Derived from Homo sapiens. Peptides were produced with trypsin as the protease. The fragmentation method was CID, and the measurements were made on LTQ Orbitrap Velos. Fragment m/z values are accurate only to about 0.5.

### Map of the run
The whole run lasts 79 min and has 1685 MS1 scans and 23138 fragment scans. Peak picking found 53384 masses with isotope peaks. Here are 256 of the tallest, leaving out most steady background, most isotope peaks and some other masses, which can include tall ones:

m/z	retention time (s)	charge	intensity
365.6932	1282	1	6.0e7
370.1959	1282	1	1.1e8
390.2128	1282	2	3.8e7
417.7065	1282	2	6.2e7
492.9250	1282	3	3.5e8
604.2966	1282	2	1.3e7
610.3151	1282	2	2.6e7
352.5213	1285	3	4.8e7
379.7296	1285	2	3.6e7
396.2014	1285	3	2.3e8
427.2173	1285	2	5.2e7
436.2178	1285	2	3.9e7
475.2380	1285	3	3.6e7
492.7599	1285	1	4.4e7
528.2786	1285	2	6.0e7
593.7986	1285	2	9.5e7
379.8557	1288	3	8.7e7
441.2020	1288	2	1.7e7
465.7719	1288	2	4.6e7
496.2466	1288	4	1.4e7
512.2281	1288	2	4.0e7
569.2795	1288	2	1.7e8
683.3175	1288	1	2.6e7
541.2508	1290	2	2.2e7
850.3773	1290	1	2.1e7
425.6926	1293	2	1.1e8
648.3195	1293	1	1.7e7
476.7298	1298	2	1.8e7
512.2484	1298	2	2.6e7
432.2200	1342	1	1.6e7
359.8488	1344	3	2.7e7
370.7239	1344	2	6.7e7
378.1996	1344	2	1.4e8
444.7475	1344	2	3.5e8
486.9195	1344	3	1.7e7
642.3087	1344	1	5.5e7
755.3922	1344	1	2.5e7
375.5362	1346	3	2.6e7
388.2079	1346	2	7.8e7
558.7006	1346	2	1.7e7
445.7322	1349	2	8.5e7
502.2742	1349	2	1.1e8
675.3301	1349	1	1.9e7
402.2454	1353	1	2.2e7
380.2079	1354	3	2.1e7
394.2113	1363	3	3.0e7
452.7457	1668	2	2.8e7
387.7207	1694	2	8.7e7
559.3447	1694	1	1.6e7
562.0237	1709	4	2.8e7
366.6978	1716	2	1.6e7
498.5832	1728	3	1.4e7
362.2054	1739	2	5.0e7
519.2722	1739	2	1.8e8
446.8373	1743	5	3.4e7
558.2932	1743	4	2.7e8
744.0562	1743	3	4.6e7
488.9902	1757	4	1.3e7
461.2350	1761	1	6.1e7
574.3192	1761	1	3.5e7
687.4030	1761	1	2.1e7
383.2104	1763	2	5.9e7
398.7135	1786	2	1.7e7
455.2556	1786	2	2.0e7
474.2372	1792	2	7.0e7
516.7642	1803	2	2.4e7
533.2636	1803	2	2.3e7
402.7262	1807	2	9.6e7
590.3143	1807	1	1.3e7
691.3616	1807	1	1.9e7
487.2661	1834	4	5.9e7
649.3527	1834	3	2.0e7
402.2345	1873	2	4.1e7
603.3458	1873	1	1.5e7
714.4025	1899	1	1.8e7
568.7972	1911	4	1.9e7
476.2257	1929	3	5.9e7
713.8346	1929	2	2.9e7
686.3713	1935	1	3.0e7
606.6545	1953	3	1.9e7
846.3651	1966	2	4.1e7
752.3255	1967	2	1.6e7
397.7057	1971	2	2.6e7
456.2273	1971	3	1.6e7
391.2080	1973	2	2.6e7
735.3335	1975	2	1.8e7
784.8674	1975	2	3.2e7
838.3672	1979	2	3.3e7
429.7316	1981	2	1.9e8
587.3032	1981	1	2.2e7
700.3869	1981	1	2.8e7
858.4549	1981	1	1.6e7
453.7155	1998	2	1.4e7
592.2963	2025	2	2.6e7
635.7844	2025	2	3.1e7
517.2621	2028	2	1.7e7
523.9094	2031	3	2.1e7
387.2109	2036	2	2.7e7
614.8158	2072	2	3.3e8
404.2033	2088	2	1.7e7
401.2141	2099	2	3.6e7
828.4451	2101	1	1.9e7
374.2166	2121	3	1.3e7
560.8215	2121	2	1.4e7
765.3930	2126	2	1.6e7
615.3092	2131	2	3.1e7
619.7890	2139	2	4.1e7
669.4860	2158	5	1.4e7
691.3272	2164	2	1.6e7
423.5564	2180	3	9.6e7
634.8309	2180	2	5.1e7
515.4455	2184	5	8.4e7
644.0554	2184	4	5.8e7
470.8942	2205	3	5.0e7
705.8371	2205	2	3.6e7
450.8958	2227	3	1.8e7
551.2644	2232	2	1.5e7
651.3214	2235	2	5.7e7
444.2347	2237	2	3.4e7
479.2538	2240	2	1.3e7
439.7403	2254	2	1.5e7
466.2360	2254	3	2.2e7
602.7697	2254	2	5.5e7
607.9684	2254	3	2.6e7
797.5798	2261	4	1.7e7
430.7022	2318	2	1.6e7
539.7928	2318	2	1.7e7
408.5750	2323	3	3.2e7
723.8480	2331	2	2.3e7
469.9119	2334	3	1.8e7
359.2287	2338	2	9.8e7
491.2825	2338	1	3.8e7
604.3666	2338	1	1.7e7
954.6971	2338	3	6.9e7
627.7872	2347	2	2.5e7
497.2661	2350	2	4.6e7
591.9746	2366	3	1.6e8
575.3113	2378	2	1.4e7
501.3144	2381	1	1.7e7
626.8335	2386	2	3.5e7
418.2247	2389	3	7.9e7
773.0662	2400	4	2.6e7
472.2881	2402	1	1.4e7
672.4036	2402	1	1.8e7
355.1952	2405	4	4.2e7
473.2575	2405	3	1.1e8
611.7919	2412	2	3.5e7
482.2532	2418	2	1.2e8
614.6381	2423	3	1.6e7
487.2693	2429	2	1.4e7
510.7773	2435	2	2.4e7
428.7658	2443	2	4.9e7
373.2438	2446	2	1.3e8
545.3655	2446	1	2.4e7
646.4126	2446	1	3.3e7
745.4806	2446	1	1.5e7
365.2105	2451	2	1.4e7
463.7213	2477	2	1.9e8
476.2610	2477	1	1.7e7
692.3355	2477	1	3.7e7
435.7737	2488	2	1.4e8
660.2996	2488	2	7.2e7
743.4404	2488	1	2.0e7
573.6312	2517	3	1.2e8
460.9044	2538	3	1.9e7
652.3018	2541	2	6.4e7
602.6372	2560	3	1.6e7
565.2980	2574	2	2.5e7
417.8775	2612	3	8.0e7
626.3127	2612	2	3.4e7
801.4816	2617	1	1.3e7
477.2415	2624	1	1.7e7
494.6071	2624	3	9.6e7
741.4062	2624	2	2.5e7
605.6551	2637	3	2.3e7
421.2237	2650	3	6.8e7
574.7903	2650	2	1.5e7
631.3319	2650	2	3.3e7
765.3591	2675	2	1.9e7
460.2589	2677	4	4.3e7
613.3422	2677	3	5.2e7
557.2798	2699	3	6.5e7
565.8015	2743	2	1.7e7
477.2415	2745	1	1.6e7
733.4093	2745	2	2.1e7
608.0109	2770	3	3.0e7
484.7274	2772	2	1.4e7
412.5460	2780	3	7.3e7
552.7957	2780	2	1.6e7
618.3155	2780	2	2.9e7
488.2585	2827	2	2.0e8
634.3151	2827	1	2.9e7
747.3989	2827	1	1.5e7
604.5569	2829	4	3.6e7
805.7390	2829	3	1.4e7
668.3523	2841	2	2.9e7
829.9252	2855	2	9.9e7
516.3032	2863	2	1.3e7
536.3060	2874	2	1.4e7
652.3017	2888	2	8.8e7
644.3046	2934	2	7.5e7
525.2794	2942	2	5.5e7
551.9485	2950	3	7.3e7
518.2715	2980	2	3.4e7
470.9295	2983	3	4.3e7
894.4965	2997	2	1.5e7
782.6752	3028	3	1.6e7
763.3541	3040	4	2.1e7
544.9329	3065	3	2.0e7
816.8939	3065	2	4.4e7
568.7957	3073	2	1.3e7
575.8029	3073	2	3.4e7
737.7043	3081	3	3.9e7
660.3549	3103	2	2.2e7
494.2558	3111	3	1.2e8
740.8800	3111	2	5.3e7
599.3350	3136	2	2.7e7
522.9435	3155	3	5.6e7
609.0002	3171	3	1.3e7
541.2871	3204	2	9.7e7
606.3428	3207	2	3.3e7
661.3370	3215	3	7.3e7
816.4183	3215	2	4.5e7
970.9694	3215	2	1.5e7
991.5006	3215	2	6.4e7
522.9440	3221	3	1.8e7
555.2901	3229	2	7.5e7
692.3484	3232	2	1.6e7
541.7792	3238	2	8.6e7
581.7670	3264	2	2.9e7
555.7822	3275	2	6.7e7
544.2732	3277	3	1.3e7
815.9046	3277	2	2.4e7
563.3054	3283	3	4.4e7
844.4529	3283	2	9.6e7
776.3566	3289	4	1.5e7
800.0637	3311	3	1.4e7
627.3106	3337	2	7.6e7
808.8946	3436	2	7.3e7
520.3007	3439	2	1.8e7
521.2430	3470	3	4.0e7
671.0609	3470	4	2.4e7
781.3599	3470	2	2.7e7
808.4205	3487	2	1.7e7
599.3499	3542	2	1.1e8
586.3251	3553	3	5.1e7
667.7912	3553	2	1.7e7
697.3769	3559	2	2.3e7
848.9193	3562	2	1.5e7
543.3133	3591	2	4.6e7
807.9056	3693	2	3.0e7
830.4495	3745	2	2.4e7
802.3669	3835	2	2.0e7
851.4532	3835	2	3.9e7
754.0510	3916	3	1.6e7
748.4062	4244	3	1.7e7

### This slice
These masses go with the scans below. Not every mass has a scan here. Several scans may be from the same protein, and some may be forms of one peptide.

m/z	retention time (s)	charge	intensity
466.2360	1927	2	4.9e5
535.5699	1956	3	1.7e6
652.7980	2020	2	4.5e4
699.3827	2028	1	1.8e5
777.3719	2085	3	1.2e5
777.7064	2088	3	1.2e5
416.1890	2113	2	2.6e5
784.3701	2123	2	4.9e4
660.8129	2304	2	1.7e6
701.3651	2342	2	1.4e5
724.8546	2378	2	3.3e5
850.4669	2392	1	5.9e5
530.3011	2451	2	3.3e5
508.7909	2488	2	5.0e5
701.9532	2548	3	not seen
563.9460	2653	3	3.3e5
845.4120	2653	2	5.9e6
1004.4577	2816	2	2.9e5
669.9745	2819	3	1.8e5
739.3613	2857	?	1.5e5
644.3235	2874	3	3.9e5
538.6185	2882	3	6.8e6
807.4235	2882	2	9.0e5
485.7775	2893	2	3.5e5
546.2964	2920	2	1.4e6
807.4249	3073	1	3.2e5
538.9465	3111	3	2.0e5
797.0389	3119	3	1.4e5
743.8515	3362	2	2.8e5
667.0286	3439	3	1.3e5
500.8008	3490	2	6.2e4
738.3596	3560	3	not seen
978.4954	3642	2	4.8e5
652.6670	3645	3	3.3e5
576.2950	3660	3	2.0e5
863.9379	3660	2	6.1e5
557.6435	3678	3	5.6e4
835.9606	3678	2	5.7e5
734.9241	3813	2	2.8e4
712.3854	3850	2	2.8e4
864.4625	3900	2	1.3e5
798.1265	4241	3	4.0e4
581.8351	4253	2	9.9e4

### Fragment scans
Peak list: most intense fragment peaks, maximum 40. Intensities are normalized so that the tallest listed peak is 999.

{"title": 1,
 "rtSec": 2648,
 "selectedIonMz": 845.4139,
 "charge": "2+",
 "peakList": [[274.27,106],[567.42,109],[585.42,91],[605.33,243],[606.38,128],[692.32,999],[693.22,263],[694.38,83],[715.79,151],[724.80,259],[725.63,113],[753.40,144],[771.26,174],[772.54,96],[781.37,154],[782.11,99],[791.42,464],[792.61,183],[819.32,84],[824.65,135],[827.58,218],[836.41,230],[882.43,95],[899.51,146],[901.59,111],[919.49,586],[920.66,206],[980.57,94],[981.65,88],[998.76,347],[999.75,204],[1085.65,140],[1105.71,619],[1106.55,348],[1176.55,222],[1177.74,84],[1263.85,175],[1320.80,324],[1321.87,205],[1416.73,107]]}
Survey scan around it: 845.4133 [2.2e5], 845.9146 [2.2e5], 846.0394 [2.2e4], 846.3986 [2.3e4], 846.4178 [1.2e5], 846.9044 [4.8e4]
Assignment: GALQGSAWQVSSEDVR (confidence 99%)
From: Ribosomal biogenesis protein LAS1L (LAS1L, Q9Y4W2)
Peak labels:
mz,ion
274.27,y2
567.42,b7-H2O
585.42,b7
605.33,y5
606.38,y5 13C
692.32,y6
693.22,y6 13C
724.80,y13^2
753.40,b8-H2O
771.26,b8
772.54,y14-H2O^2
781.37,y14^2
791.42,y7
792.61,y7 13C
836.41,parent-H2O^2
882.43,b9-NH3
899.51,b9
901.59,y8-H2O
919.49,y8
920.66,y8 13C
980.57,b10-H2O
998.76,b10
999.75,b10 13C
1085.65,b11
1105.71,y9
1106.55,y9 13C
1176.55,y10
1177.74,y10 13C
1263.85,y11
1320.80,y12
1321.87,y12 13C
1416.73,b14

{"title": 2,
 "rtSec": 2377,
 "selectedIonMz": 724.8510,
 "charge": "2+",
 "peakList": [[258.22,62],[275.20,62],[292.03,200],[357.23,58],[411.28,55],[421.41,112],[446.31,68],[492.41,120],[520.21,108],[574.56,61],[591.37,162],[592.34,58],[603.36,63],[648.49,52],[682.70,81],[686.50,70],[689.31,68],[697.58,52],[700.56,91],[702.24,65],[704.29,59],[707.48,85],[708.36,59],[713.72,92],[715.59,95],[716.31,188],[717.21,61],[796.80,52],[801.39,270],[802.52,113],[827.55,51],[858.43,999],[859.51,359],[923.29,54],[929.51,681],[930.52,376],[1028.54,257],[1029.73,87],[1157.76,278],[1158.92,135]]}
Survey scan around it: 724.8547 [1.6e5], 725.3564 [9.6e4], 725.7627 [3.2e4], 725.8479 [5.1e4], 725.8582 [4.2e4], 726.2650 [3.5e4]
Assignment: YQEVAGPEEALSR (confidence 99%)
From: Zinc finger protein 394 (ZNF394, Q53GI3)
Peak labels:
mz,ion
275.20,b2-NH3
292.03,b2
357.23,y3-H2O
446.31,y4
492.41,a4
520.21,b4
591.37,b5
592.34,b5 13C
648.49,b6
686.50,y6-H2O
704.29,y6
801.39,y7
802.52,y7 13C
858.43,y8
859.51,y8 13C
929.51,y9
930.52,y9 13C
1028.54,y10
1029.73,y10 13C
1157.76,y11
1158.92,y11 13C

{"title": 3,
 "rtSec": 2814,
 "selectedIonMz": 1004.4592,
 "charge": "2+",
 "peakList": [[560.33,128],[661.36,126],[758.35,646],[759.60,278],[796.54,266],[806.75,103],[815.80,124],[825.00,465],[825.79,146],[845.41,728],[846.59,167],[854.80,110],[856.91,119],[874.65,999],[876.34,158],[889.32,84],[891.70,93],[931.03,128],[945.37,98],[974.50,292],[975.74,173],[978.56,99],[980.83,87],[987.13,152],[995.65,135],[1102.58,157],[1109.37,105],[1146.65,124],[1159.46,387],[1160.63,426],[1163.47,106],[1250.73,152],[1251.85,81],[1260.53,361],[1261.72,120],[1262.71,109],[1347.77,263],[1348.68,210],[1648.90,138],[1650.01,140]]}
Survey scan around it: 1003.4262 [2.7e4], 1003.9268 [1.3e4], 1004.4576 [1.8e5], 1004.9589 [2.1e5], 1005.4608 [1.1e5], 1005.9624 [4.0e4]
Assignment: MEVGPFSTGQESPTAENAR (confidence 99%)
From: Ribosomal biogenesis protein LAS1L (LAS1L, Q9Y4W2)
Peak labels:
mz,ion
560.33,y5
661.36,b6 or y6
758.35,y7
796.54,y15^2
825.00,y16^2
845.41,y8
846.59,y8 13C
874.65,y17^2
974.50,y9
995.65,parent-H2O^2
1102.58,y10
1146.65,b11-NH3
1159.46,y11
1163.47,b11
1250.73,b12
1251.85,b12 13C
1260.53,y12
1261.72,y12 13C
1347.77,y13 or b13
1648.90,y16 or b16

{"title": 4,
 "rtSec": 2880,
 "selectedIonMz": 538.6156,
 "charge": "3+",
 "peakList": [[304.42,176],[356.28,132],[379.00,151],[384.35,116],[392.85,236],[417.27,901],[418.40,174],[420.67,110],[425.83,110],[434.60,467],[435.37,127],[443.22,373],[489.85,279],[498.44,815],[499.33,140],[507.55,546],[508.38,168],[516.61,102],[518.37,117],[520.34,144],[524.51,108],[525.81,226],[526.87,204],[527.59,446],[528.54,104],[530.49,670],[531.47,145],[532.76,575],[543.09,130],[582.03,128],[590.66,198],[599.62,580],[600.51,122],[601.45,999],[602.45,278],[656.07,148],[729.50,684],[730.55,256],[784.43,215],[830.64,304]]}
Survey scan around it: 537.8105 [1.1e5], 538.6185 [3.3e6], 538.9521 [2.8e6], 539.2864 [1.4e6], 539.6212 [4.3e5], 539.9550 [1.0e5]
Assignment: GLHSQNFTQALLER (confidence 90%)
From: Ribosomal biogenesis protein LAS1L (LAS1L, Q9Y4W2)
Peak labels:
mz,ion
304.42,y2
392.85,b7^2
417.27,y3
418.40,y3 13C
443.22,b8^2
498.44,b9-H2O^2
507.55,b9^2
530.49,y4
531.47,y4 13C
532.76,parent-H2O^3
543.09,b10^2
599.62,b11^2
601.45,y5
602.45,y5 13C
656.07,b12^2
729.50,y6
730.55,y6 13C
784.43,b7
830.64,y7

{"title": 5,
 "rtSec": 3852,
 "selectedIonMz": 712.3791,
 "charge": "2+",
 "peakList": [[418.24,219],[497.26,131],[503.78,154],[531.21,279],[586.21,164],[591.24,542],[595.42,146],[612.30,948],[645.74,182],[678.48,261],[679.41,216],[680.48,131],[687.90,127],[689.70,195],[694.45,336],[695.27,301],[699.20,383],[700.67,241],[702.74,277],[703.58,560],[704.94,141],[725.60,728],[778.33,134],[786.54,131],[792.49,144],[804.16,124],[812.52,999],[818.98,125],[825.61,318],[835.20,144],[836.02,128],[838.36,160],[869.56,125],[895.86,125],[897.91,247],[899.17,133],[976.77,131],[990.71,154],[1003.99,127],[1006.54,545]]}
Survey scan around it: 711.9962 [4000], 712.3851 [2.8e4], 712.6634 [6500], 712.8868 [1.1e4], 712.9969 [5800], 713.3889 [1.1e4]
Assignment: [Acetyl]-M[Oxidation]DLPALLPAPTAR (confidence 90%)
From: Zinc finger protein ZXDC (ZXDC, Q2QGD7)
Peak labels:
mz,ion
418.24,b3
497.26,b4-H2O or y5-H2O
503.78,y10^2
586.21,b5
612.30,y6
699.20,b6
703.58,parent-H2O^2
725.60,y7
812.52,b7
838.36,y8
1006.54,y10

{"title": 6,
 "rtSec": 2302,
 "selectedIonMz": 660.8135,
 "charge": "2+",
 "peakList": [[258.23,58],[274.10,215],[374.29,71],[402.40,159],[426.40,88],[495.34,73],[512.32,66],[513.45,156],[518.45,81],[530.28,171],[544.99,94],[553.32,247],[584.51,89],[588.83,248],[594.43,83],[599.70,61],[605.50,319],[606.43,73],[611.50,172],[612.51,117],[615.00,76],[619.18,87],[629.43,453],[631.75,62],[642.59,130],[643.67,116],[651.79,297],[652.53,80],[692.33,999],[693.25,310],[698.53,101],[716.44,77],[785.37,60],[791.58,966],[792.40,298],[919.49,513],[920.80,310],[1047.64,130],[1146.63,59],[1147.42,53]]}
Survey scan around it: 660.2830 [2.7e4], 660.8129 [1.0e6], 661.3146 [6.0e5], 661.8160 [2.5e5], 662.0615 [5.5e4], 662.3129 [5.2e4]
Compared with scan 1, the neutral mass is about 369.20 Da lighter. Shared peaks include scan 1's y2, y5, y6, y7 and y8. Shifted by that mass: scan 1's b8 to 402.40 (b4 here), b9 to 530.28 (b5 here), b10 to 629.43 (b6 here), b11 to 716.44 (b7 here), b14 to 1047.64 (b10 here).
Assignment: GSAWQVSSEDVR (confidence 99%)
From: Ribosomal biogenesis protein LAS1L (LAS1L, Q9Y4W2)
Peak labels:
mz,ion
274.10,y2
374.29,a4
402.40,b4
512.32,b5-H2O
513.45,b5-NH3
518.45,y4
530.28,b5
553.32,y9^2
588.83,y10^2
605.50,y5
606.43,y5 13C
611.50,b6-H2O
629.43,b6
651.79,parent-H2O^2
692.33,y6
693.25,y6 13C
698.53,b7-H2O
716.44,b7
785.37,b8-H2O
791.58,y7
792.40,y7 13C
919.49,y8
1047.64,b10
1146.63,b11

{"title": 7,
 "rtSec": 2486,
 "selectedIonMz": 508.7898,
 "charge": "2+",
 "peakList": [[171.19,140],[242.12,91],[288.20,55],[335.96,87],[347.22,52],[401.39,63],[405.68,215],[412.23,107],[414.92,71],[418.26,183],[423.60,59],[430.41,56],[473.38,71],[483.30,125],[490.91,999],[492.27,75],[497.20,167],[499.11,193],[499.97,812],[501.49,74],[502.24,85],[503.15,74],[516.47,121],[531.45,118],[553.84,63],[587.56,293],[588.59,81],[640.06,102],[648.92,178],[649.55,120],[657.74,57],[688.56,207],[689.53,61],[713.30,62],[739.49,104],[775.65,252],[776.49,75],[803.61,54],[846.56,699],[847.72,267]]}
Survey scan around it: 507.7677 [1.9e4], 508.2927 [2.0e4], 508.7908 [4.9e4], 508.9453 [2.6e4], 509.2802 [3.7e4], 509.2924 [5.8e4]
Assignment: AVASTADLIR (confidence 99%)
From: Ribosomal biogenesis protein LAS1L (LAS1L, Q9Y4W2)
Peak labels:
mz,ion
171.19,b2
242.12,b3
288.20,y2
335.96,y6-H2O^2
401.39,y3
412.23,b5-H2O
414.92,y8-H2O^2
430.41,b5
483.30,b6-H2O
499.97,parent-H2O^2
501.49,b6
516.47,y4
587.56,y5
588.59,y5 13C
688.56,y6
689.53,y6 13C
775.65,y7
776.49,y7 13C
846.56,y8
847.72,y8 13C

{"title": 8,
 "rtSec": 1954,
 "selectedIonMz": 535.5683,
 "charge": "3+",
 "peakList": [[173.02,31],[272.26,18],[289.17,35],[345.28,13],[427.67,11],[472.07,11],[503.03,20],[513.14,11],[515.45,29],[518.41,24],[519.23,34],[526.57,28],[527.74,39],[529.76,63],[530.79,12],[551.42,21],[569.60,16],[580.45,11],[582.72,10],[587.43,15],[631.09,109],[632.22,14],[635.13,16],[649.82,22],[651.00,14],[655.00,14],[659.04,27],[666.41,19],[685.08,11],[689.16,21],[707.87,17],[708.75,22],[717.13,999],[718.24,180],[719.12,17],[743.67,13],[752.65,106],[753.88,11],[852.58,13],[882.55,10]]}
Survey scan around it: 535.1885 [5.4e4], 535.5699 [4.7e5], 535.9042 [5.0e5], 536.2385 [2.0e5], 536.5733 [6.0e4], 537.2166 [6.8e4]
Assignment: LYLELTC[+45.9877]GDQVC[+45.9877]R (confidence 90%)
From: Retinol-binding protein 2 (RBP2, P50120)
Peak labels:
mz,ion
527.74,b9^2
529.76,parent-H2O^3
551.42,y4

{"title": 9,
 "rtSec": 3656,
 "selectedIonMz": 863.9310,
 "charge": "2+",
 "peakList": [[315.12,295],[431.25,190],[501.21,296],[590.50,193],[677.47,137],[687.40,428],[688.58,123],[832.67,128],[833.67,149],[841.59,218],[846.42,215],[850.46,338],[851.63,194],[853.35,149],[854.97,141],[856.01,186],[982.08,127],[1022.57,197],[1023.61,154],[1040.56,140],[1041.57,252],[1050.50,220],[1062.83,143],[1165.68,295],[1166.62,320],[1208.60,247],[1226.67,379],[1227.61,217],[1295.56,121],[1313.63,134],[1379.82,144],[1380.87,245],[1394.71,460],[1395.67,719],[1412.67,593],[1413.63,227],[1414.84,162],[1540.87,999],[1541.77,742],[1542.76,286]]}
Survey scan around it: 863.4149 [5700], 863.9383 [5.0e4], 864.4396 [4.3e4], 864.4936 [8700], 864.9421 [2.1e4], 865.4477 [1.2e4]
Assignment: SPYTLDSLYWSVKPA (confidence 99%)
From: Ribosomal biogenesis protein LAS1L (LAS1L, Q9Y4W2)
Peak labels:
mz,ion
315.12,y3
431.25,b4-H2O
501.21,y5
677.47,b6
687.40,y6
688.58,y6 13C
850.46,y7
851.63,y7 13C
854.97,parent-H2O^2
1022.57,b9-H2O
1023.61,b9-H2O 13C
1040.56,b9
1050.50,y9
1165.68,y10
1208.60,b10-H2O
1226.67,b10
1227.61,b10 13C
1295.56,b11-H2O
1313.63,b11
1379.82,y12
1394.71,b12-H2O
1412.67,b12
1413.63,b12 13C
1540.87,b13
1541.77,b13 13C

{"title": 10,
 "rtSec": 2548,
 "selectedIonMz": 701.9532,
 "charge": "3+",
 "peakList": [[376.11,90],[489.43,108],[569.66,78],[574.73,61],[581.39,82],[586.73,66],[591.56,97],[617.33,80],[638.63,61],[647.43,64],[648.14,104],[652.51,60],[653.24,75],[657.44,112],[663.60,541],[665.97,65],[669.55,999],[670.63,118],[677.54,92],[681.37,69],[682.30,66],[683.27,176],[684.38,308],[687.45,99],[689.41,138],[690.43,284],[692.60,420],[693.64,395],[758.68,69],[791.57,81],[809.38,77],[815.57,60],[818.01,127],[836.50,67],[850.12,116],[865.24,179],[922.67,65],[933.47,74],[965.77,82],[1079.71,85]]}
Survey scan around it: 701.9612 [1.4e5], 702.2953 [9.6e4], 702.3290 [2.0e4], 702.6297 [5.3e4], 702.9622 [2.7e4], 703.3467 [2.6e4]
Assignment: no reliable match

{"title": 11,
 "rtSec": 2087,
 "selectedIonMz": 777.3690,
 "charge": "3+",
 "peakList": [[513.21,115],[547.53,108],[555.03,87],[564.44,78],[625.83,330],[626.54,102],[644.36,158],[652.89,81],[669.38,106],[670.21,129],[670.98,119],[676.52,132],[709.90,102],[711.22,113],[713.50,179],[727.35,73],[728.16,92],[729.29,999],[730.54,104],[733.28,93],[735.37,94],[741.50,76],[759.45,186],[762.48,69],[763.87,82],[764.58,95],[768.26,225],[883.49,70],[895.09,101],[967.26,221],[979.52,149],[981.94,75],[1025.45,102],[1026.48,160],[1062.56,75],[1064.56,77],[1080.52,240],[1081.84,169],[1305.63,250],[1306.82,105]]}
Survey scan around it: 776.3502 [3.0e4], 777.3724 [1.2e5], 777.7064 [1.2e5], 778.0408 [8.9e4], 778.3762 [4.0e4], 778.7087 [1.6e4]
Assignment: GGAPDPSPGATATPGAPAQPSSPDAR (confidence 60%); other (confidence 40%)
From: Zinc finger and BTB domain-containing protein 7A (ZBTB7A, O95365), if the peptide is right
Peak labels:
mz,ion
564.44,b7-H2O
625.83,y13^2
644.36,b16-H2O^2
676.52,y14^2
729.29,y7
762.48,y16^2
967.26,y21^2
979.52,b12
1025.45,y10
1062.56,b13-H2O
1080.52,b13
1305.63,b16
1306.82,b16 13C

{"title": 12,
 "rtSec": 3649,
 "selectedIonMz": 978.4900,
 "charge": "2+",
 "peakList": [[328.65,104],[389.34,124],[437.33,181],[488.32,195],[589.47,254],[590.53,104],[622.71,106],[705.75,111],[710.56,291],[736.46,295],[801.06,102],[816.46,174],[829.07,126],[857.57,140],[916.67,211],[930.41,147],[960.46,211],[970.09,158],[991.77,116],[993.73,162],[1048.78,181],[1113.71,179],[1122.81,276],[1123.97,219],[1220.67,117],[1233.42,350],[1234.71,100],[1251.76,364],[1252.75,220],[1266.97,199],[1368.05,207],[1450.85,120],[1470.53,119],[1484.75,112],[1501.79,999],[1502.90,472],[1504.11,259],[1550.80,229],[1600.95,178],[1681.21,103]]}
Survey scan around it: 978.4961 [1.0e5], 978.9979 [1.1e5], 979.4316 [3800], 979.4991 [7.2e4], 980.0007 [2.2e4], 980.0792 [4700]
Assignment: ELLVSYEEEQFTVLEK (confidence 99%)
From: Ribosomal biogenesis protein LAS1L (LAS1L, Q9Y4W2)
Peak labels:
mz,ion
389.34,y3
437.33,b4-H2O
488.32,y4
589.47,y5
590.53,y5 13C
705.75,b6
736.46,y6
801.06,y13^2
816.46,b7-H2O
857.57,y14^2
993.73,y8
1122.81,y9
1123.97,y9 13C
1220.67,b10
1234.71,y10-NH3
1251.76,y10
1252.75,y10 13C
1450.85,b12-H2O
1484.75,y12-NH3
1501.79,y12
1502.90,y12 13C
1550.80,b13-NH3
1600.95,y13
1681.21,b14

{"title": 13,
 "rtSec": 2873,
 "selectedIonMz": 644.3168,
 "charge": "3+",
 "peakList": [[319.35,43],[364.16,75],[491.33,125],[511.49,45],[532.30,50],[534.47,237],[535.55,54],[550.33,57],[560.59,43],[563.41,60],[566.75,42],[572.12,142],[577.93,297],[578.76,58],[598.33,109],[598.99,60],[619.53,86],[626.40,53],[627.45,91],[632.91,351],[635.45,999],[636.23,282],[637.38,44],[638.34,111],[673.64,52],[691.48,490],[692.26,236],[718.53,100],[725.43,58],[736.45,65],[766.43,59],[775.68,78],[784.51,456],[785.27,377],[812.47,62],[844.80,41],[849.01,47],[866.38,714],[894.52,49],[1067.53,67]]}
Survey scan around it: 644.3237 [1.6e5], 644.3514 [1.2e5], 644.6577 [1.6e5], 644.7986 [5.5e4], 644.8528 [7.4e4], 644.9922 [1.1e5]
Assignment: SLYWSVKPASSSFGSEAK (confidence 99%)
From: Ribosomal biogenesis protein LAS1L (LAS1L, Q9Y4W2)
Peak labels:
mz,ion
364.16,b3
491.33,y5
532.30,b4-H2O
534.47,y11^2
550.33,b4
560.59,b10^2
577.93,y16^3
598.33,y12^2
637.38,b5
638.34,y6
691.48,y14^2
718.53,b6-H2O
725.43,y7
736.45,b6
784.51,y15^2
812.47,y8
866.38,y16^2
1067.53,y11

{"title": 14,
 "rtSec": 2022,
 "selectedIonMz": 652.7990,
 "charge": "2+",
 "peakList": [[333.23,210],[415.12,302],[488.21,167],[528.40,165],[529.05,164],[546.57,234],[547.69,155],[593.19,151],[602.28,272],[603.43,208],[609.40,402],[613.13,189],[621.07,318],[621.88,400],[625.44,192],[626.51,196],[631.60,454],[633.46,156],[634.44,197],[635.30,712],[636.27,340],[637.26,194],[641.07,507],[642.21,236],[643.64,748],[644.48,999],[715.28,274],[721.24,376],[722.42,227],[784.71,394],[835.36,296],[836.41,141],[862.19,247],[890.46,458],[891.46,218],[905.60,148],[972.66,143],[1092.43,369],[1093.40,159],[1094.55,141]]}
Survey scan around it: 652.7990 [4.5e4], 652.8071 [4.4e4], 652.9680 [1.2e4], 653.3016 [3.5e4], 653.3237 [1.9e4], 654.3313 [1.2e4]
Assignment: LVEQNGTDDWK (confidence 95%)
From: Transcriptional activator Myb (MYB, P10242)
Peak labels:
mz,ion
333.23,y2
643.64,parent-H2O^2
721.24,y6
722.42,y6 13C
835.36,y7
836.41,y7 13C
1092.43,y9
1093.40,y9 13C

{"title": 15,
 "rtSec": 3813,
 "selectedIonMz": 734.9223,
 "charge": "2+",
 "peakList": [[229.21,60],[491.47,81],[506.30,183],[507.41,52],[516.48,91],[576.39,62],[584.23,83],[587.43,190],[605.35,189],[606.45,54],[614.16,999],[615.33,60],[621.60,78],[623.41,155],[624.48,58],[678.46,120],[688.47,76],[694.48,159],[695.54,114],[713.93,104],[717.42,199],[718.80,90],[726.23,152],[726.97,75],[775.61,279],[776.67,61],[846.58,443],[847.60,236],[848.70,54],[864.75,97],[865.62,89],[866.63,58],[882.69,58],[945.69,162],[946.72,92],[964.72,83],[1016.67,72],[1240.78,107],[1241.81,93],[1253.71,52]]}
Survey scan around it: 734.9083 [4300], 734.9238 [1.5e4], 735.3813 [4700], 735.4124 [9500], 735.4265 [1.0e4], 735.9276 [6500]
Relative to scan 7, this peptide measures about 452.26 Da heavier. Shared peaks include scan 7's y4, y5, y6, y7 and y8. Shifted by that mass: scan 7's b2 to 623.41 (b6 here), b3 to 694.48 (b7 here), b5 to 882.69 (b9 here).
Assignment: ELPLAVASTADLIR (confidence 99%)
From: Ribosomal biogenesis protein LAS1L (LAS1L, Q9Y4W2)
Peak labels:
mz,ion
506.30,b5-H2O
507.41,b5-H2O 13C
516.48,y4
587.43,y5
614.16,y12^2
623.41,b6
624.48,b6 13C
688.47,y6
694.48,b7
726.23,parent-H2O^2
775.61,y7
776.67,y7 13C
846.58,y8
847.60,y8 13C
864.75,b9-H2O
882.69,b9
945.69,y9
946.72,y9 13C
1016.67,y10

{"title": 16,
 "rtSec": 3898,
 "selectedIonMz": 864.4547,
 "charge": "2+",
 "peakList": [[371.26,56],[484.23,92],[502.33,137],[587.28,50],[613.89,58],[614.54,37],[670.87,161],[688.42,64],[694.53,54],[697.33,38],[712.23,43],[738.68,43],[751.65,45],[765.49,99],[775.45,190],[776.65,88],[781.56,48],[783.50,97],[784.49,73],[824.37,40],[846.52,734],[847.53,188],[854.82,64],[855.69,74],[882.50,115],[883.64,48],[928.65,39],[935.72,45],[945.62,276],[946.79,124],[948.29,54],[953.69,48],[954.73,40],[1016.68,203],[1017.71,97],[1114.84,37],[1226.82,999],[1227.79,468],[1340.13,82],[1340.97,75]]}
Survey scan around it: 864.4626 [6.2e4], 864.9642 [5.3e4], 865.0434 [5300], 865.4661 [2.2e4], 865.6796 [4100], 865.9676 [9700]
Relative to scan 15, the neutral mass is about 259.06 Da heavier. Shared peaks include that scan's y6, y7, y8, y9, y10 and y12^2. Shifted by that mass: scan 15's b6 to 882.50 (b9 here), b7 to 953.69 (b10 here).
Assignment: SGN[Deamidated]ELPLAVASTADLIR (confidence 90%)
From: Ribosomal biogenesis protein LAS1L (LAS1L, Q9Y4W2)
Peak labels:
mz,ion
371.26,b4-H2O
484.23,b5-H2O
502.33,b5
613.89,y12^2
670.87,y13^2
688.42,y6
694.53,b7-H2O
765.49,b8-H2O
775.45,y7
776.65,y7 13C
783.50,b8
846.52,y8
847.53,y8 13C
855.69,parent-H2O^2
882.50,b9
883.64,b9 13C
928.65,y9-NH3
945.62,y9
946.79,y9 13C
953.69,b10
1016.68,y10
1017.71,y10 13C
1226.82,y12
1227.79,y12 13C

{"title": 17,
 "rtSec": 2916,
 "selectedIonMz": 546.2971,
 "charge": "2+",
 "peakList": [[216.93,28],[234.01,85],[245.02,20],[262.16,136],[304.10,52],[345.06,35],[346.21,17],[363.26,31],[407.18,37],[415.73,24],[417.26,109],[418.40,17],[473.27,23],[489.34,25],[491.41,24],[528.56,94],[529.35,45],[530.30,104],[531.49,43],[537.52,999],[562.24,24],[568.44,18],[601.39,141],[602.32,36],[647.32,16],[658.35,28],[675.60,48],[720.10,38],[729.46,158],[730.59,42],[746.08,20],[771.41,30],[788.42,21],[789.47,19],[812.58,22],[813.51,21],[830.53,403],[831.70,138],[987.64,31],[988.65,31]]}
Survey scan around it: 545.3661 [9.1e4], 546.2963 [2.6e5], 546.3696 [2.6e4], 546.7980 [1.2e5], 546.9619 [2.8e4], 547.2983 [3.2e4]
Against scan 4, this peptide measures about 522.25 Da lighter. Shared peaks include scan 4's y2, y3, y4, y5, y6 and y7. Moved by the same mass: scan 4's b7 to 262.16 (b2 here).
Assignment: NFTQALLER (confidence 99%)
From: Ribosomal biogenesis protein LAS1L (LAS1L, Q9Y4W2)
Peak labels:
mz,ion
234.01,a2
245.02,b2-NH3
262.16,b2
304.10,y2
345.06,b3-H2O
363.26,b3
415.73,y7^2
417.26,y3
418.40,y3 13C
473.27,b4-H2O
489.34,y8^2
491.41,b4
530.30,y4
531.49,y4 13C
537.52,parent-H2O^2
562.24,b5
601.39,y5
602.32,y5 13C
658.35,b6-NH3
729.46,y6
730.59,y6 13C
771.41,b7-NH3
788.42,b7
812.58,y7-H2O
830.53,y7
831.70,y7 13C

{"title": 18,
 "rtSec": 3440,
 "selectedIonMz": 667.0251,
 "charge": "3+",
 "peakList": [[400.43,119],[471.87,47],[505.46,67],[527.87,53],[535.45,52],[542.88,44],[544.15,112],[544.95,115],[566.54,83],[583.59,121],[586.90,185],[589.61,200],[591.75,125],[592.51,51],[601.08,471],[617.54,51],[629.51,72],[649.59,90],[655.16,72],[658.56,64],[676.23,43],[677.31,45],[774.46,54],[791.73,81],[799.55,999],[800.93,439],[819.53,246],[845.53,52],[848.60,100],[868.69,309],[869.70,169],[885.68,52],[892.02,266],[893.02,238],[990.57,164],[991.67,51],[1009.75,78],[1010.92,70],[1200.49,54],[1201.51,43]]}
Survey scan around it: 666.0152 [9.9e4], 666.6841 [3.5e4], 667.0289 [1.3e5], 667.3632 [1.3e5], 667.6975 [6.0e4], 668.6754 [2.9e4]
Assignment: SESDSEKVQPLPISTIIR (confidence 90%)
From: E3 ubiquitin-protein ligase MSL2 (MSL2, Q9HCI7)
Peak labels:
mz,ion
400.43,y7^2
505.46,y9^2
527.87,y14^3
535.45,b10-H2O^2
544.15,b10^2
589.61,y5
601.08,b11^2
649.59,b12^2
799.55,y7
845.53,b8-NH3
848.60,y15^2
892.02,y16^2
990.57,b9
991.67,b9 13C
1009.75,y9
1200.49,b11
1201.51,b11 13C

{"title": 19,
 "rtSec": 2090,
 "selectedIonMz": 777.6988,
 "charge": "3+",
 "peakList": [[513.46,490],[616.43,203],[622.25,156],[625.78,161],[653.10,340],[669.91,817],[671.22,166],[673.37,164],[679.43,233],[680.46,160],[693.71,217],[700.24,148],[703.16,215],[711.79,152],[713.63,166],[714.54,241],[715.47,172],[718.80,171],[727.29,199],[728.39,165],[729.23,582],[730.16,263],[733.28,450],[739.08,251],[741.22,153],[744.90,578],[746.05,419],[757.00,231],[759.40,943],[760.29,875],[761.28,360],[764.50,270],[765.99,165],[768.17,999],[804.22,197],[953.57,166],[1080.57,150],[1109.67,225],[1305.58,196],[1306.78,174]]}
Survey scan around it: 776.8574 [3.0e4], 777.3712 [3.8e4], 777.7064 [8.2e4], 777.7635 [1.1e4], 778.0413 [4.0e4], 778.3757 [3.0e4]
Assignment: unknown

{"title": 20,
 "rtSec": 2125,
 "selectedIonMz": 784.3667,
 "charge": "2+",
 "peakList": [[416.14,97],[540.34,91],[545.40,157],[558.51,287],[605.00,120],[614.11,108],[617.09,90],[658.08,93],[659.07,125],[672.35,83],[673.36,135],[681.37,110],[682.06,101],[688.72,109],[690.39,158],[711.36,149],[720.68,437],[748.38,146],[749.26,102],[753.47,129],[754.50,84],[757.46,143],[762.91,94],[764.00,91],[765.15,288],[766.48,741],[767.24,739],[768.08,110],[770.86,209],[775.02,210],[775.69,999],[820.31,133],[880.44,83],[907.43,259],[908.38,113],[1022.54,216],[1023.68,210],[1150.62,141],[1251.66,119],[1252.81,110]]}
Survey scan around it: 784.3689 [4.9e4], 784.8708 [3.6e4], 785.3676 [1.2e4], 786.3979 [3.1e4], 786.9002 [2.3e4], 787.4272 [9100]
Assignment: STQTQDSFQEQIR (confidence 99%)
From: Zinc finger protein 354B (ZNF354B, Q96LW1)
Peak labels:
mz,ion
545.40,y4
673.36,y5
690.39,y11^2
748.38,b7
775.69,parent-H2O^2
907.43,y7
908.38,y7 13C
1022.54,y8
1150.62,y9
1251.66,y10
1252.81,y10 13C

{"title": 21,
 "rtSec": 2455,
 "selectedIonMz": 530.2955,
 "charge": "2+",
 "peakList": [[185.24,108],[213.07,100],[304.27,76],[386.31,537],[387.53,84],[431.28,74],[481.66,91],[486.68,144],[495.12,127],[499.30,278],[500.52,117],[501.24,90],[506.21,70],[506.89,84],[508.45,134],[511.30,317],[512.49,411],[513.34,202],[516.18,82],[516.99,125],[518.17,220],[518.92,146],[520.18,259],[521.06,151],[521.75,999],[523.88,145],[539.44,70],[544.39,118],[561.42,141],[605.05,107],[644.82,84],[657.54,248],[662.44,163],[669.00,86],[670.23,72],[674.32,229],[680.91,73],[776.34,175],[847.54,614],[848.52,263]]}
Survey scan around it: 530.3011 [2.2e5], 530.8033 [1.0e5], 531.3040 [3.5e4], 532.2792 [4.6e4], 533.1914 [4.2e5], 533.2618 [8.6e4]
Assignment: VIANYLPNR (confidence 99%)
From: Transcriptional activator Myb (MYB, P10242)
Peak labels:
mz,ion
185.24,a2
386.31,y3
499.30,y4
521.75,parent-H2O^2
544.39,b5-NH3
561.42,b5
662.44,y5
674.32,b6
776.34,y6
847.54,y7
848.52,y7 13C

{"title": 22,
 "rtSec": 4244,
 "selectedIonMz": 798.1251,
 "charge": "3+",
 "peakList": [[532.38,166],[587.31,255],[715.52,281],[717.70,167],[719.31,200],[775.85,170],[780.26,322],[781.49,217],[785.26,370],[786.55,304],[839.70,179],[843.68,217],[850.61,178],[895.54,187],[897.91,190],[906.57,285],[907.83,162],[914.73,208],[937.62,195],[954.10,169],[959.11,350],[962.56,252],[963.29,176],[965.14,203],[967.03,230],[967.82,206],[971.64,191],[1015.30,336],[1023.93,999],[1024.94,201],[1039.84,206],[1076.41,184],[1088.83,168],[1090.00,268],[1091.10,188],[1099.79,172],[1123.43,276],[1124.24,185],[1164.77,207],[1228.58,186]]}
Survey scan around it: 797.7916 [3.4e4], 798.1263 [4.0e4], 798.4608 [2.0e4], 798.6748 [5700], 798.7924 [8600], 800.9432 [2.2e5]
Assignment: QILLLQLDLIEQQQQQLQAK at M+1 (confidence 70%); Q[Deamidated]ILLLQLDLIEQQQQQLQAK (confidence 5%); other (confidence 25%)
From: Male-specific lethal 1 homolog (MSL1, Q68DK7), if the peptide is right
Peak labels under the best match:
mz,ion
587.31,y5
715.52,y6
785.26,y13^2
843.68,y7
937.62,b8
962.56,y16^2
967.03,b16^2
971.64,y8
1023.93,b17^2
1099.79,y9
1123.43,b19^2 or y19-H2O^2
1228.58,y10

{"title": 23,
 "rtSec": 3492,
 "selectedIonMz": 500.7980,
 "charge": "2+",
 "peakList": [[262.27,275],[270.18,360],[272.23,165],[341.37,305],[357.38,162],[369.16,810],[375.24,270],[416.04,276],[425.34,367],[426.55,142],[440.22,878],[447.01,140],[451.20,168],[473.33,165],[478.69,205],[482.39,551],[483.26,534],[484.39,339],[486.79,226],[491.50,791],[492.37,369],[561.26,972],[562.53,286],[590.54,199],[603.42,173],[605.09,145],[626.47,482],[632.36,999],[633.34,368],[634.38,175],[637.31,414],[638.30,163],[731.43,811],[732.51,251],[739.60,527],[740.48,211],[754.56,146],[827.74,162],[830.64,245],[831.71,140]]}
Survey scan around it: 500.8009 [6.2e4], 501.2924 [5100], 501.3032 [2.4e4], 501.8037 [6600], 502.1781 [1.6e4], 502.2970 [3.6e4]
Assignment: GIVVAWLSR (confidence 99%)
From: Ribosomal biogenesis protein LAS1L (LAS1L, Q9Y4W2)
Peak labels:
mz,ion
262.27,y2
270.18,b3
369.16,b4
375.24,y3
416.04,y7^2
440.22,b5
491.50,parent-H2O^2
561.26,y4
626.47,b6
632.36,y5
633.34,y5 13C
731.43,y6
732.51,y6 13C
739.60,b7
740.48,b7 13C
830.64,y7
831.71,y7 13C

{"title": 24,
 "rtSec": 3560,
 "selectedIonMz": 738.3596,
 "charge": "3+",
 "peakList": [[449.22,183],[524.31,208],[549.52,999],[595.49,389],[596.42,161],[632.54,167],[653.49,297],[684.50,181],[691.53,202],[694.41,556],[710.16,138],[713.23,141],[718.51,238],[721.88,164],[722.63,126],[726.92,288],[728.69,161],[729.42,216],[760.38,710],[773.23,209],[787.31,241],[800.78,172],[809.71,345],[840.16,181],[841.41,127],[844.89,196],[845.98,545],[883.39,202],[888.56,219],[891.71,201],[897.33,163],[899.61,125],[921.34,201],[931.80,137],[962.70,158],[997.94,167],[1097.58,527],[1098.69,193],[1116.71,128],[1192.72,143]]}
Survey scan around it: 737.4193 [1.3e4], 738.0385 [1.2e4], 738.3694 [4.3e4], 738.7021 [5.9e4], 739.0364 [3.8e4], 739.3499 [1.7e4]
Assignment: HVVLPVDDDSDLNVVASFDR at M+1 (confidence 80%); HVVLPVDDDSDLN[Deamidated]VVASFDR (confidence 10%)
From: Retinoblastoma-binding protein 5 (RBBP5, Q15291)
Peak labels under the best match:
mz,ion
449.22,b4
524.31,y4
595.49,y5
596.42,y5 13C
653.49,b12^2
694.41,y6
726.92,y13^2
809.71,b15^2
844.89,b16^2
888.56,b17^2
1192.72,b11

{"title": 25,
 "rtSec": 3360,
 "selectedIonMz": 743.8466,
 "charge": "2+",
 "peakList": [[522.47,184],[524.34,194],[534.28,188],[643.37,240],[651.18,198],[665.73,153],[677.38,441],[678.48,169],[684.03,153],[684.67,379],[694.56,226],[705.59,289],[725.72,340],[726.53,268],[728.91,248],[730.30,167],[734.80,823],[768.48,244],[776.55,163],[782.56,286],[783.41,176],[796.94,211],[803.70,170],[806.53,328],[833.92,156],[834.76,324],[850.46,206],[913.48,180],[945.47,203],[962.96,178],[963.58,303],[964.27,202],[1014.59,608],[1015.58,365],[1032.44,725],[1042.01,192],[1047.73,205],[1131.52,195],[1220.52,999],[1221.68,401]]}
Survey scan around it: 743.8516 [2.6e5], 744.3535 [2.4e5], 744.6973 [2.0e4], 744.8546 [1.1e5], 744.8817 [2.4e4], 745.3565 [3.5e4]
Compared with scan 12, this peptide measures about 469.29 Da lighter. Recurring here: that scan's b6 and b10. Moved by the same mass: scan 12's y8 to 524.34 (y4 here), y10 to 782.56 (y6 here), y12 to 1032.44 (y8 here), y13 to 1131.52 (y9 here).
Assignment: ELLVSYEEEQFT (confidence 99%)
From: Ribosomal biogenesis protein LAS1L (LAS1L, Q9Y4W2)
Peak labels:
mz,ion
524.34,y4
705.59,b6
734.80,parent-H2O^2
782.56,y6
783.41,y6 13C
834.76,b7
945.47,y7
963.58,b8
1032.44,y8
1131.52,y9
1220.52,b10
1221.68,b10 13C

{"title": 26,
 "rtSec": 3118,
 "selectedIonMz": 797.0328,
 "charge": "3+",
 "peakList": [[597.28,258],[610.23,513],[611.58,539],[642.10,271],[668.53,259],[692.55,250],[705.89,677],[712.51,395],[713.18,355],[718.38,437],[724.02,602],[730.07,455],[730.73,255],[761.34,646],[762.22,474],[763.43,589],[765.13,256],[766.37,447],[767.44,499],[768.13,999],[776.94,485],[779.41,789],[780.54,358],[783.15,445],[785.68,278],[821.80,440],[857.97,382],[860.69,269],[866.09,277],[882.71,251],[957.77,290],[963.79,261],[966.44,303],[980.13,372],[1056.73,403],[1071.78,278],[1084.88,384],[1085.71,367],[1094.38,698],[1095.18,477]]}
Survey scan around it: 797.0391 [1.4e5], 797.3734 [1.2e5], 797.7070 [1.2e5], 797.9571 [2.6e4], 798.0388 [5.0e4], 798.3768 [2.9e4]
Assignment: LNVAGAGGGGDSGGGPGAATDGNFTAGLA (confidence 60%); other (confidence 40%)
From: Zinc finger and BTB domain-containing protein 7A (ZBTB7A, O95365), if the peptide is right
Peak labels:
mz,ion
712.51,b19^2
966.44,y10
1094.38,b27^2

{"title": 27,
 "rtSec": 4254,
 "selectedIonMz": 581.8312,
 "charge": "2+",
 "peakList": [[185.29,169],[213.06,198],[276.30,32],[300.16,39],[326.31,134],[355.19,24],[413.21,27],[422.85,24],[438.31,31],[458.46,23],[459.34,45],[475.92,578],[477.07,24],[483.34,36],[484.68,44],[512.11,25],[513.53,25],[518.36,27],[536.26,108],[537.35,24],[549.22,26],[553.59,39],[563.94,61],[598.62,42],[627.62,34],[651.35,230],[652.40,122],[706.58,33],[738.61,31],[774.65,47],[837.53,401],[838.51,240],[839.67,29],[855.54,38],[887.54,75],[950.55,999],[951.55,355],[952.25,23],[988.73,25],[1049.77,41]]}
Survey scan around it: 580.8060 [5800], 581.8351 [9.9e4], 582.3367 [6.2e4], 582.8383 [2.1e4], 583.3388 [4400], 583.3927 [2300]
Assignment: IVIWDFLTR (confidence 99%)
From: Retinoblastoma-binding protein 5 (RBBP5, Q15291)
Peak labels:
mz,ion
185.29,a2
213.06,b2
276.30,y2
326.31,b3
475.92,y7^2
518.36,y4-H2O
536.26,y4
537.35,y4 13C
651.35,y5
652.40,y5 13C
774.65,b6
837.53,y6
838.51,y6 13C
887.54,b7
950.55,y7
951.55,y7 13C
988.73,b8
1049.77,y8

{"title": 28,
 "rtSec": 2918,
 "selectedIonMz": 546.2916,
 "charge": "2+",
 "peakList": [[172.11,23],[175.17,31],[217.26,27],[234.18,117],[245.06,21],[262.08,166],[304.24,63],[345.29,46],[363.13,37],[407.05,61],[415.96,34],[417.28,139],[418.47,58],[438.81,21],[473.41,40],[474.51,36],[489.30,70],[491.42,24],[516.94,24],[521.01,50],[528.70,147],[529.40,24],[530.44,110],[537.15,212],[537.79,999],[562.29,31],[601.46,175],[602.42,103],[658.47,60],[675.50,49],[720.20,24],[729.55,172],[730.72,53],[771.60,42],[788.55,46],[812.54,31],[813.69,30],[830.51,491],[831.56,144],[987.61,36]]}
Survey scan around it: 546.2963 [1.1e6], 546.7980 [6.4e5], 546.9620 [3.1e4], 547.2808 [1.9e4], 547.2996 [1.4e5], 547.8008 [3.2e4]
The same precursor as scan 17 and at about the same time. The peaks in common include that scan's y2, y3, y4, y5, y6, y7, y7^2 and y8^2.
Assignment: NFTQALLER (confidence 99%)
From: Ribosomal biogenesis protein LAS1L (LAS1L, Q9Y4W2)
Peak labels:
mz,ion
175.17,y1
234.18,a2
245.06,b2-NH3
262.08,b2
304.24,y2
345.29,b3-H2O
363.13,b3
415.96,y7^2
417.28,y3
473.41,b4-H2O
489.30,y8^2
491.42,b4
530.44,y4
537.79,parent-H2O^2
562.29,b5
601.46,y5
658.47,b6-NH3
675.50,b6
729.55,y6
730.72,y6 13C
771.60,b7-NH3
788.55,b7
812.54,y7-H2O
830.51,y7
831.56,y7 13C

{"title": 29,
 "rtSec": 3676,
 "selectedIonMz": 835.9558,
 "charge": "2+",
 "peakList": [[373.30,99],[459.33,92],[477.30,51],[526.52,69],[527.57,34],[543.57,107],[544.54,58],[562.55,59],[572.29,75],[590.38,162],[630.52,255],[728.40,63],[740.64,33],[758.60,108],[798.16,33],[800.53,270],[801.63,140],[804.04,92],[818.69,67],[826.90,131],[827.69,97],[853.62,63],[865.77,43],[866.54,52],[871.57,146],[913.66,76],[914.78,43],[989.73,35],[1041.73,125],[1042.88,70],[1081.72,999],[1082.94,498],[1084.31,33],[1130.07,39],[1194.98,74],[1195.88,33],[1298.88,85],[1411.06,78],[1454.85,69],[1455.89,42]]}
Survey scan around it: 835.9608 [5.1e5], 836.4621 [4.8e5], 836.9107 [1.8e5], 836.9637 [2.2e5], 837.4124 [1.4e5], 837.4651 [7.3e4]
Assignment: M[Oxidation]LSELPALGISGIRPT (confidence 99%)
From: Ribosomal biogenesis protein LAS1L (LAS1L, Q9Y4W2)
Peak labels:
mz,ion
373.30,y3
459.33,b4-H2O
477.30,b4
526.52,y5-NH3
543.57,y5
562.55,a5
572.29,b5-H2O
590.38,b5
630.52,y6
740.64,b7-H2O
758.60,b7
800.53,y8
801.63,y8 13C
826.90,parent-H2O^2
853.62,b8-H2O
871.57,b8
913.66,y9
914.78,y9 13C
1041.73,b10
1042.88,b10 13C
1081.72,y11
1194.98,y12
1195.88,y12 13C
1298.88,b13
1411.06,y14
1454.85,b14
1455.89,b14 13C

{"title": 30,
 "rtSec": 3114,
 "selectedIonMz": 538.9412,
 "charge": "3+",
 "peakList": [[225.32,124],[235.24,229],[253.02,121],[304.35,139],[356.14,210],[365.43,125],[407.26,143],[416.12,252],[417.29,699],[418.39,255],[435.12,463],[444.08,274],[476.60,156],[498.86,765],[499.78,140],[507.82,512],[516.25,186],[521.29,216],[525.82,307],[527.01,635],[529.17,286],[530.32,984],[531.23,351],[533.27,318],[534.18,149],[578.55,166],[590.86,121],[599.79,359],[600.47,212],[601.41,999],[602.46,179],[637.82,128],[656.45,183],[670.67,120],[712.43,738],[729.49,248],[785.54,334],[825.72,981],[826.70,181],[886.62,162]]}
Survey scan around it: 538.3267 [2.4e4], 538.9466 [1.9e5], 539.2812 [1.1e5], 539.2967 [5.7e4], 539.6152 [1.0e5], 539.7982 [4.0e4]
Against scan 4, this peptide measures about 0.98 Da heavier. Shared peaks include that scan's b9^2, b11^2, b12^2, y2, y3, y4, y5 and y6.
Assignment: GLHSQN[Deamidated]FTQALLER (confidence 75%); GLHSQ[Deamidated]NFTQALLER (confidence 20%)
From: Ribosomal biogenesis protein LAS1L (LAS1L, Q9Y4W2)
Peak labels under the best match:
mz,ion
304.35,y2
365.43,y6^2
416.12,y7^2
417.29,y3
418.39,y3 13C
444.08,b8^2
498.86,b9-H2O^2
507.82,b9^2
530.32,y4
531.23,y4 13C
533.27,parent-H2O^3
590.86,b11-H2O^2
599.79,b11^2
601.41,y5
602.46,y5 13C
656.45,b12^2
729.49,y6
785.54,b7

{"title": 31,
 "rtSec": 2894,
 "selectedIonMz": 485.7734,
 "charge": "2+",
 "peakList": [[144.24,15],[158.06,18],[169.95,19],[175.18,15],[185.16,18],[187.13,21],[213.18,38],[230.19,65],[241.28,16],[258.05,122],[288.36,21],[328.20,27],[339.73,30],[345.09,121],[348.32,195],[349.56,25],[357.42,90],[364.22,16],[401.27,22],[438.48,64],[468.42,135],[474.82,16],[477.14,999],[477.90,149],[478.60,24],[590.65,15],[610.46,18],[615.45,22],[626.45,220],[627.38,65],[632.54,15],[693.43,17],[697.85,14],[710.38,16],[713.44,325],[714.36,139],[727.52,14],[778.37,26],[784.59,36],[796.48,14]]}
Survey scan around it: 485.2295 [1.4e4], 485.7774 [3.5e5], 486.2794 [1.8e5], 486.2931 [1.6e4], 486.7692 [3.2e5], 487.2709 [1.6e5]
Assignment: WASPQLLR (confidence 99%)
From: Ribosomal biogenesis protein LAS1L (LAS1L, Q9Y4W2)
Peak labels:
mz,ion
230.19,a2
258.05,b2
288.36,y2
328.20,b3-NH3
345.09,b3
348.32,y6-H2O^2
357.42,y6^2
401.27,y3
477.14,parent-H2O^2
626.45,y5
627.38,y5 13C
713.44,y6
714.36,y6 13C
778.37,b7-H2O
784.59,y7

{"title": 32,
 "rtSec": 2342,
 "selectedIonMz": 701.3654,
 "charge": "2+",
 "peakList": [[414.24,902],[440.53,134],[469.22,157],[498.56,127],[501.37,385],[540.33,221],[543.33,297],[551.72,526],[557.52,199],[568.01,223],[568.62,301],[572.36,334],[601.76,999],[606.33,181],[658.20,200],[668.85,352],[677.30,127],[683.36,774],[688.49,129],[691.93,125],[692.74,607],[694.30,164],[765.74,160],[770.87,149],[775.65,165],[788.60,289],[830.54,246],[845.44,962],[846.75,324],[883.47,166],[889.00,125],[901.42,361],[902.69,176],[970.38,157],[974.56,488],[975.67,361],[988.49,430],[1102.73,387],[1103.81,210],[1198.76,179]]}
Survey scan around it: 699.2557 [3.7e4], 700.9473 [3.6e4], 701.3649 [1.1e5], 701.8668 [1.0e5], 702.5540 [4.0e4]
Assignment: SLVQEGSEASPIGK (confidence 99%)
From: Ribosomal biogenesis protein LAS1L (LAS1L, Q9Y4W2)
Peak labels:
mz,ion
414.24,y4
501.37,y5
540.33,b5-NH3
551.72,y11^2
557.52,b5
572.36,y6
601.76,y12^2
658.20,y13^2
683.36,b7-H2O
692.74,parent-H2O^2
788.60,y8
830.54,b8
845.44,y9
883.47,b9-H2O
901.42,b9
970.38,b10-H2O
974.56,y10
975.67,y10 13C
988.49,b10
1102.73,y11
1103.81,y11 13C
1198.76,b12

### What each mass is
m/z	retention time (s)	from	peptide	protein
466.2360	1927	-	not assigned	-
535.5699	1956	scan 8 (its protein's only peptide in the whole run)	LYLELTC[+45.9877]GDQVC[+45.9877]R	RBP2 (rests on one peptide)
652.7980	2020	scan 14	LVEQNGTDDWK	MYB
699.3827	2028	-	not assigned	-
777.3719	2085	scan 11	GGAPDPSPGATATPGAPAQPSSPDAR (uncertain)	ZBTB7A, if the peptide is right
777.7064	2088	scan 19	not assigned	-
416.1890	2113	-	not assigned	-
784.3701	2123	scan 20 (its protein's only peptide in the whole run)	STQTQDSFQEQIR	ZNF354B (rests on one peptide)
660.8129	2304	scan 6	GSAWQVSSEDVR	LAS1L
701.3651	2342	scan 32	SLVQEGSEASPIGK	LAS1L
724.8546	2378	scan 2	YQEVAGPEEALSR	ZNF394
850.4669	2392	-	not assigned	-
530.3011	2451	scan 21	VIANYLPNR	MYB
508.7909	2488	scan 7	AVASTADLIR	LAS1L
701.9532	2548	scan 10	not assigned	-
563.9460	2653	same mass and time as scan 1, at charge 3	GALQGSAWQVSSEDVR	LAS1L
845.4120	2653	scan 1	GALQGSAWQVSSEDVR	LAS1L
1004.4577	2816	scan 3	MEVGPFSTGQESPTAENAR	LAS1L
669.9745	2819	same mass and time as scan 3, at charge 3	MEVGPFSTGQESPTAENAR	LAS1L
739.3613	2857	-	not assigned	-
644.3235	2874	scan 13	SLYWSVKPASSSFGSEAK	LAS1L
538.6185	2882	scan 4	GLHSQNFTQALLER	LAS1L
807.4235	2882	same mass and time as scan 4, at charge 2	GLHSQNFTQALLER	LAS1L
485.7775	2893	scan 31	WASPQLLR	LAS1L
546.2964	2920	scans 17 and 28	NFTQALLER	LAS1L
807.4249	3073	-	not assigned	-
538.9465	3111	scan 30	GLHSQN[Deamidated]FTQALLER (site uncertain)	LAS1L
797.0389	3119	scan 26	LNVAGAGGGGDSGGGPGAATDGNFTAGLA (uncertain)	ZBTB7A, if the peptide is right
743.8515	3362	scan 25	ELLVSYEEEQFT	LAS1L
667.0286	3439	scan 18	SESDSEKVQPLPISTIIR	MSL2
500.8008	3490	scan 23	GIVVAWLSR	LAS1L
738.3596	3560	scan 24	HVVLPVDDDSDLNVVASFDR at M+1 (uncertain)	RBBP5
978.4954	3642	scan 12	ELLVSYEEEQFTVLEK	LAS1L
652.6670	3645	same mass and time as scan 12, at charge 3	ELLVSYEEEQFTVLEK	LAS1L
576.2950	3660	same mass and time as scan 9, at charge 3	SPYTLDSLYWSVKPA	LAS1L
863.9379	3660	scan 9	SPYTLDSLYWSVKPA	LAS1L
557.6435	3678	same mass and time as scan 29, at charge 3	M[Oxidation]LSELPALGISGIRPT	LAS1L
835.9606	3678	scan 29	M[Oxidation]LSELPALGISGIRPT	LAS1L
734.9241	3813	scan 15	ELPLAVASTADLIR	LAS1L
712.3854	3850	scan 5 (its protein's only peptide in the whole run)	[Acetyl]-M[Oxidation]DLPALLPAPTAR	ZXDC (rests on one peptide)
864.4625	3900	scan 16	SGN[Deamidated]ELPLAVASTADLIR	LAS1L
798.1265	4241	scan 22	QILLLQLDLIEQQQQQLQAK at M+1 (uncertain)	MSL1, if the peptide is right
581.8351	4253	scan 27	IVIWDFLTR	RBBP5

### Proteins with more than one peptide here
- Scans 1, 3, 4, 6, 7, 9, 12, 13, 15, 16, 17, 23, 25, 28, 29, 30, 31 and 32: 16 peptides of Ribosomal biogenesis protein LAS1L (LAS1L, Q9Y4W2). These scans cover residues 40-48, 80-96, 271-286, 388-417, 475-482, 514-551, 606-624 and 631-646 of its 734 residues.
- Scans 14 and 21: 2 peptides of Transcriptional activator Myb (MYB, P10242). These scans cover residues 54-73 of its 640 residues.
- Scans 24 and 27: 2 peptides of Retinoblastoma-binding protein 5 (RBBP5, Q15291). These scans cover residues 48-56 and 142-161 of its 538 residues.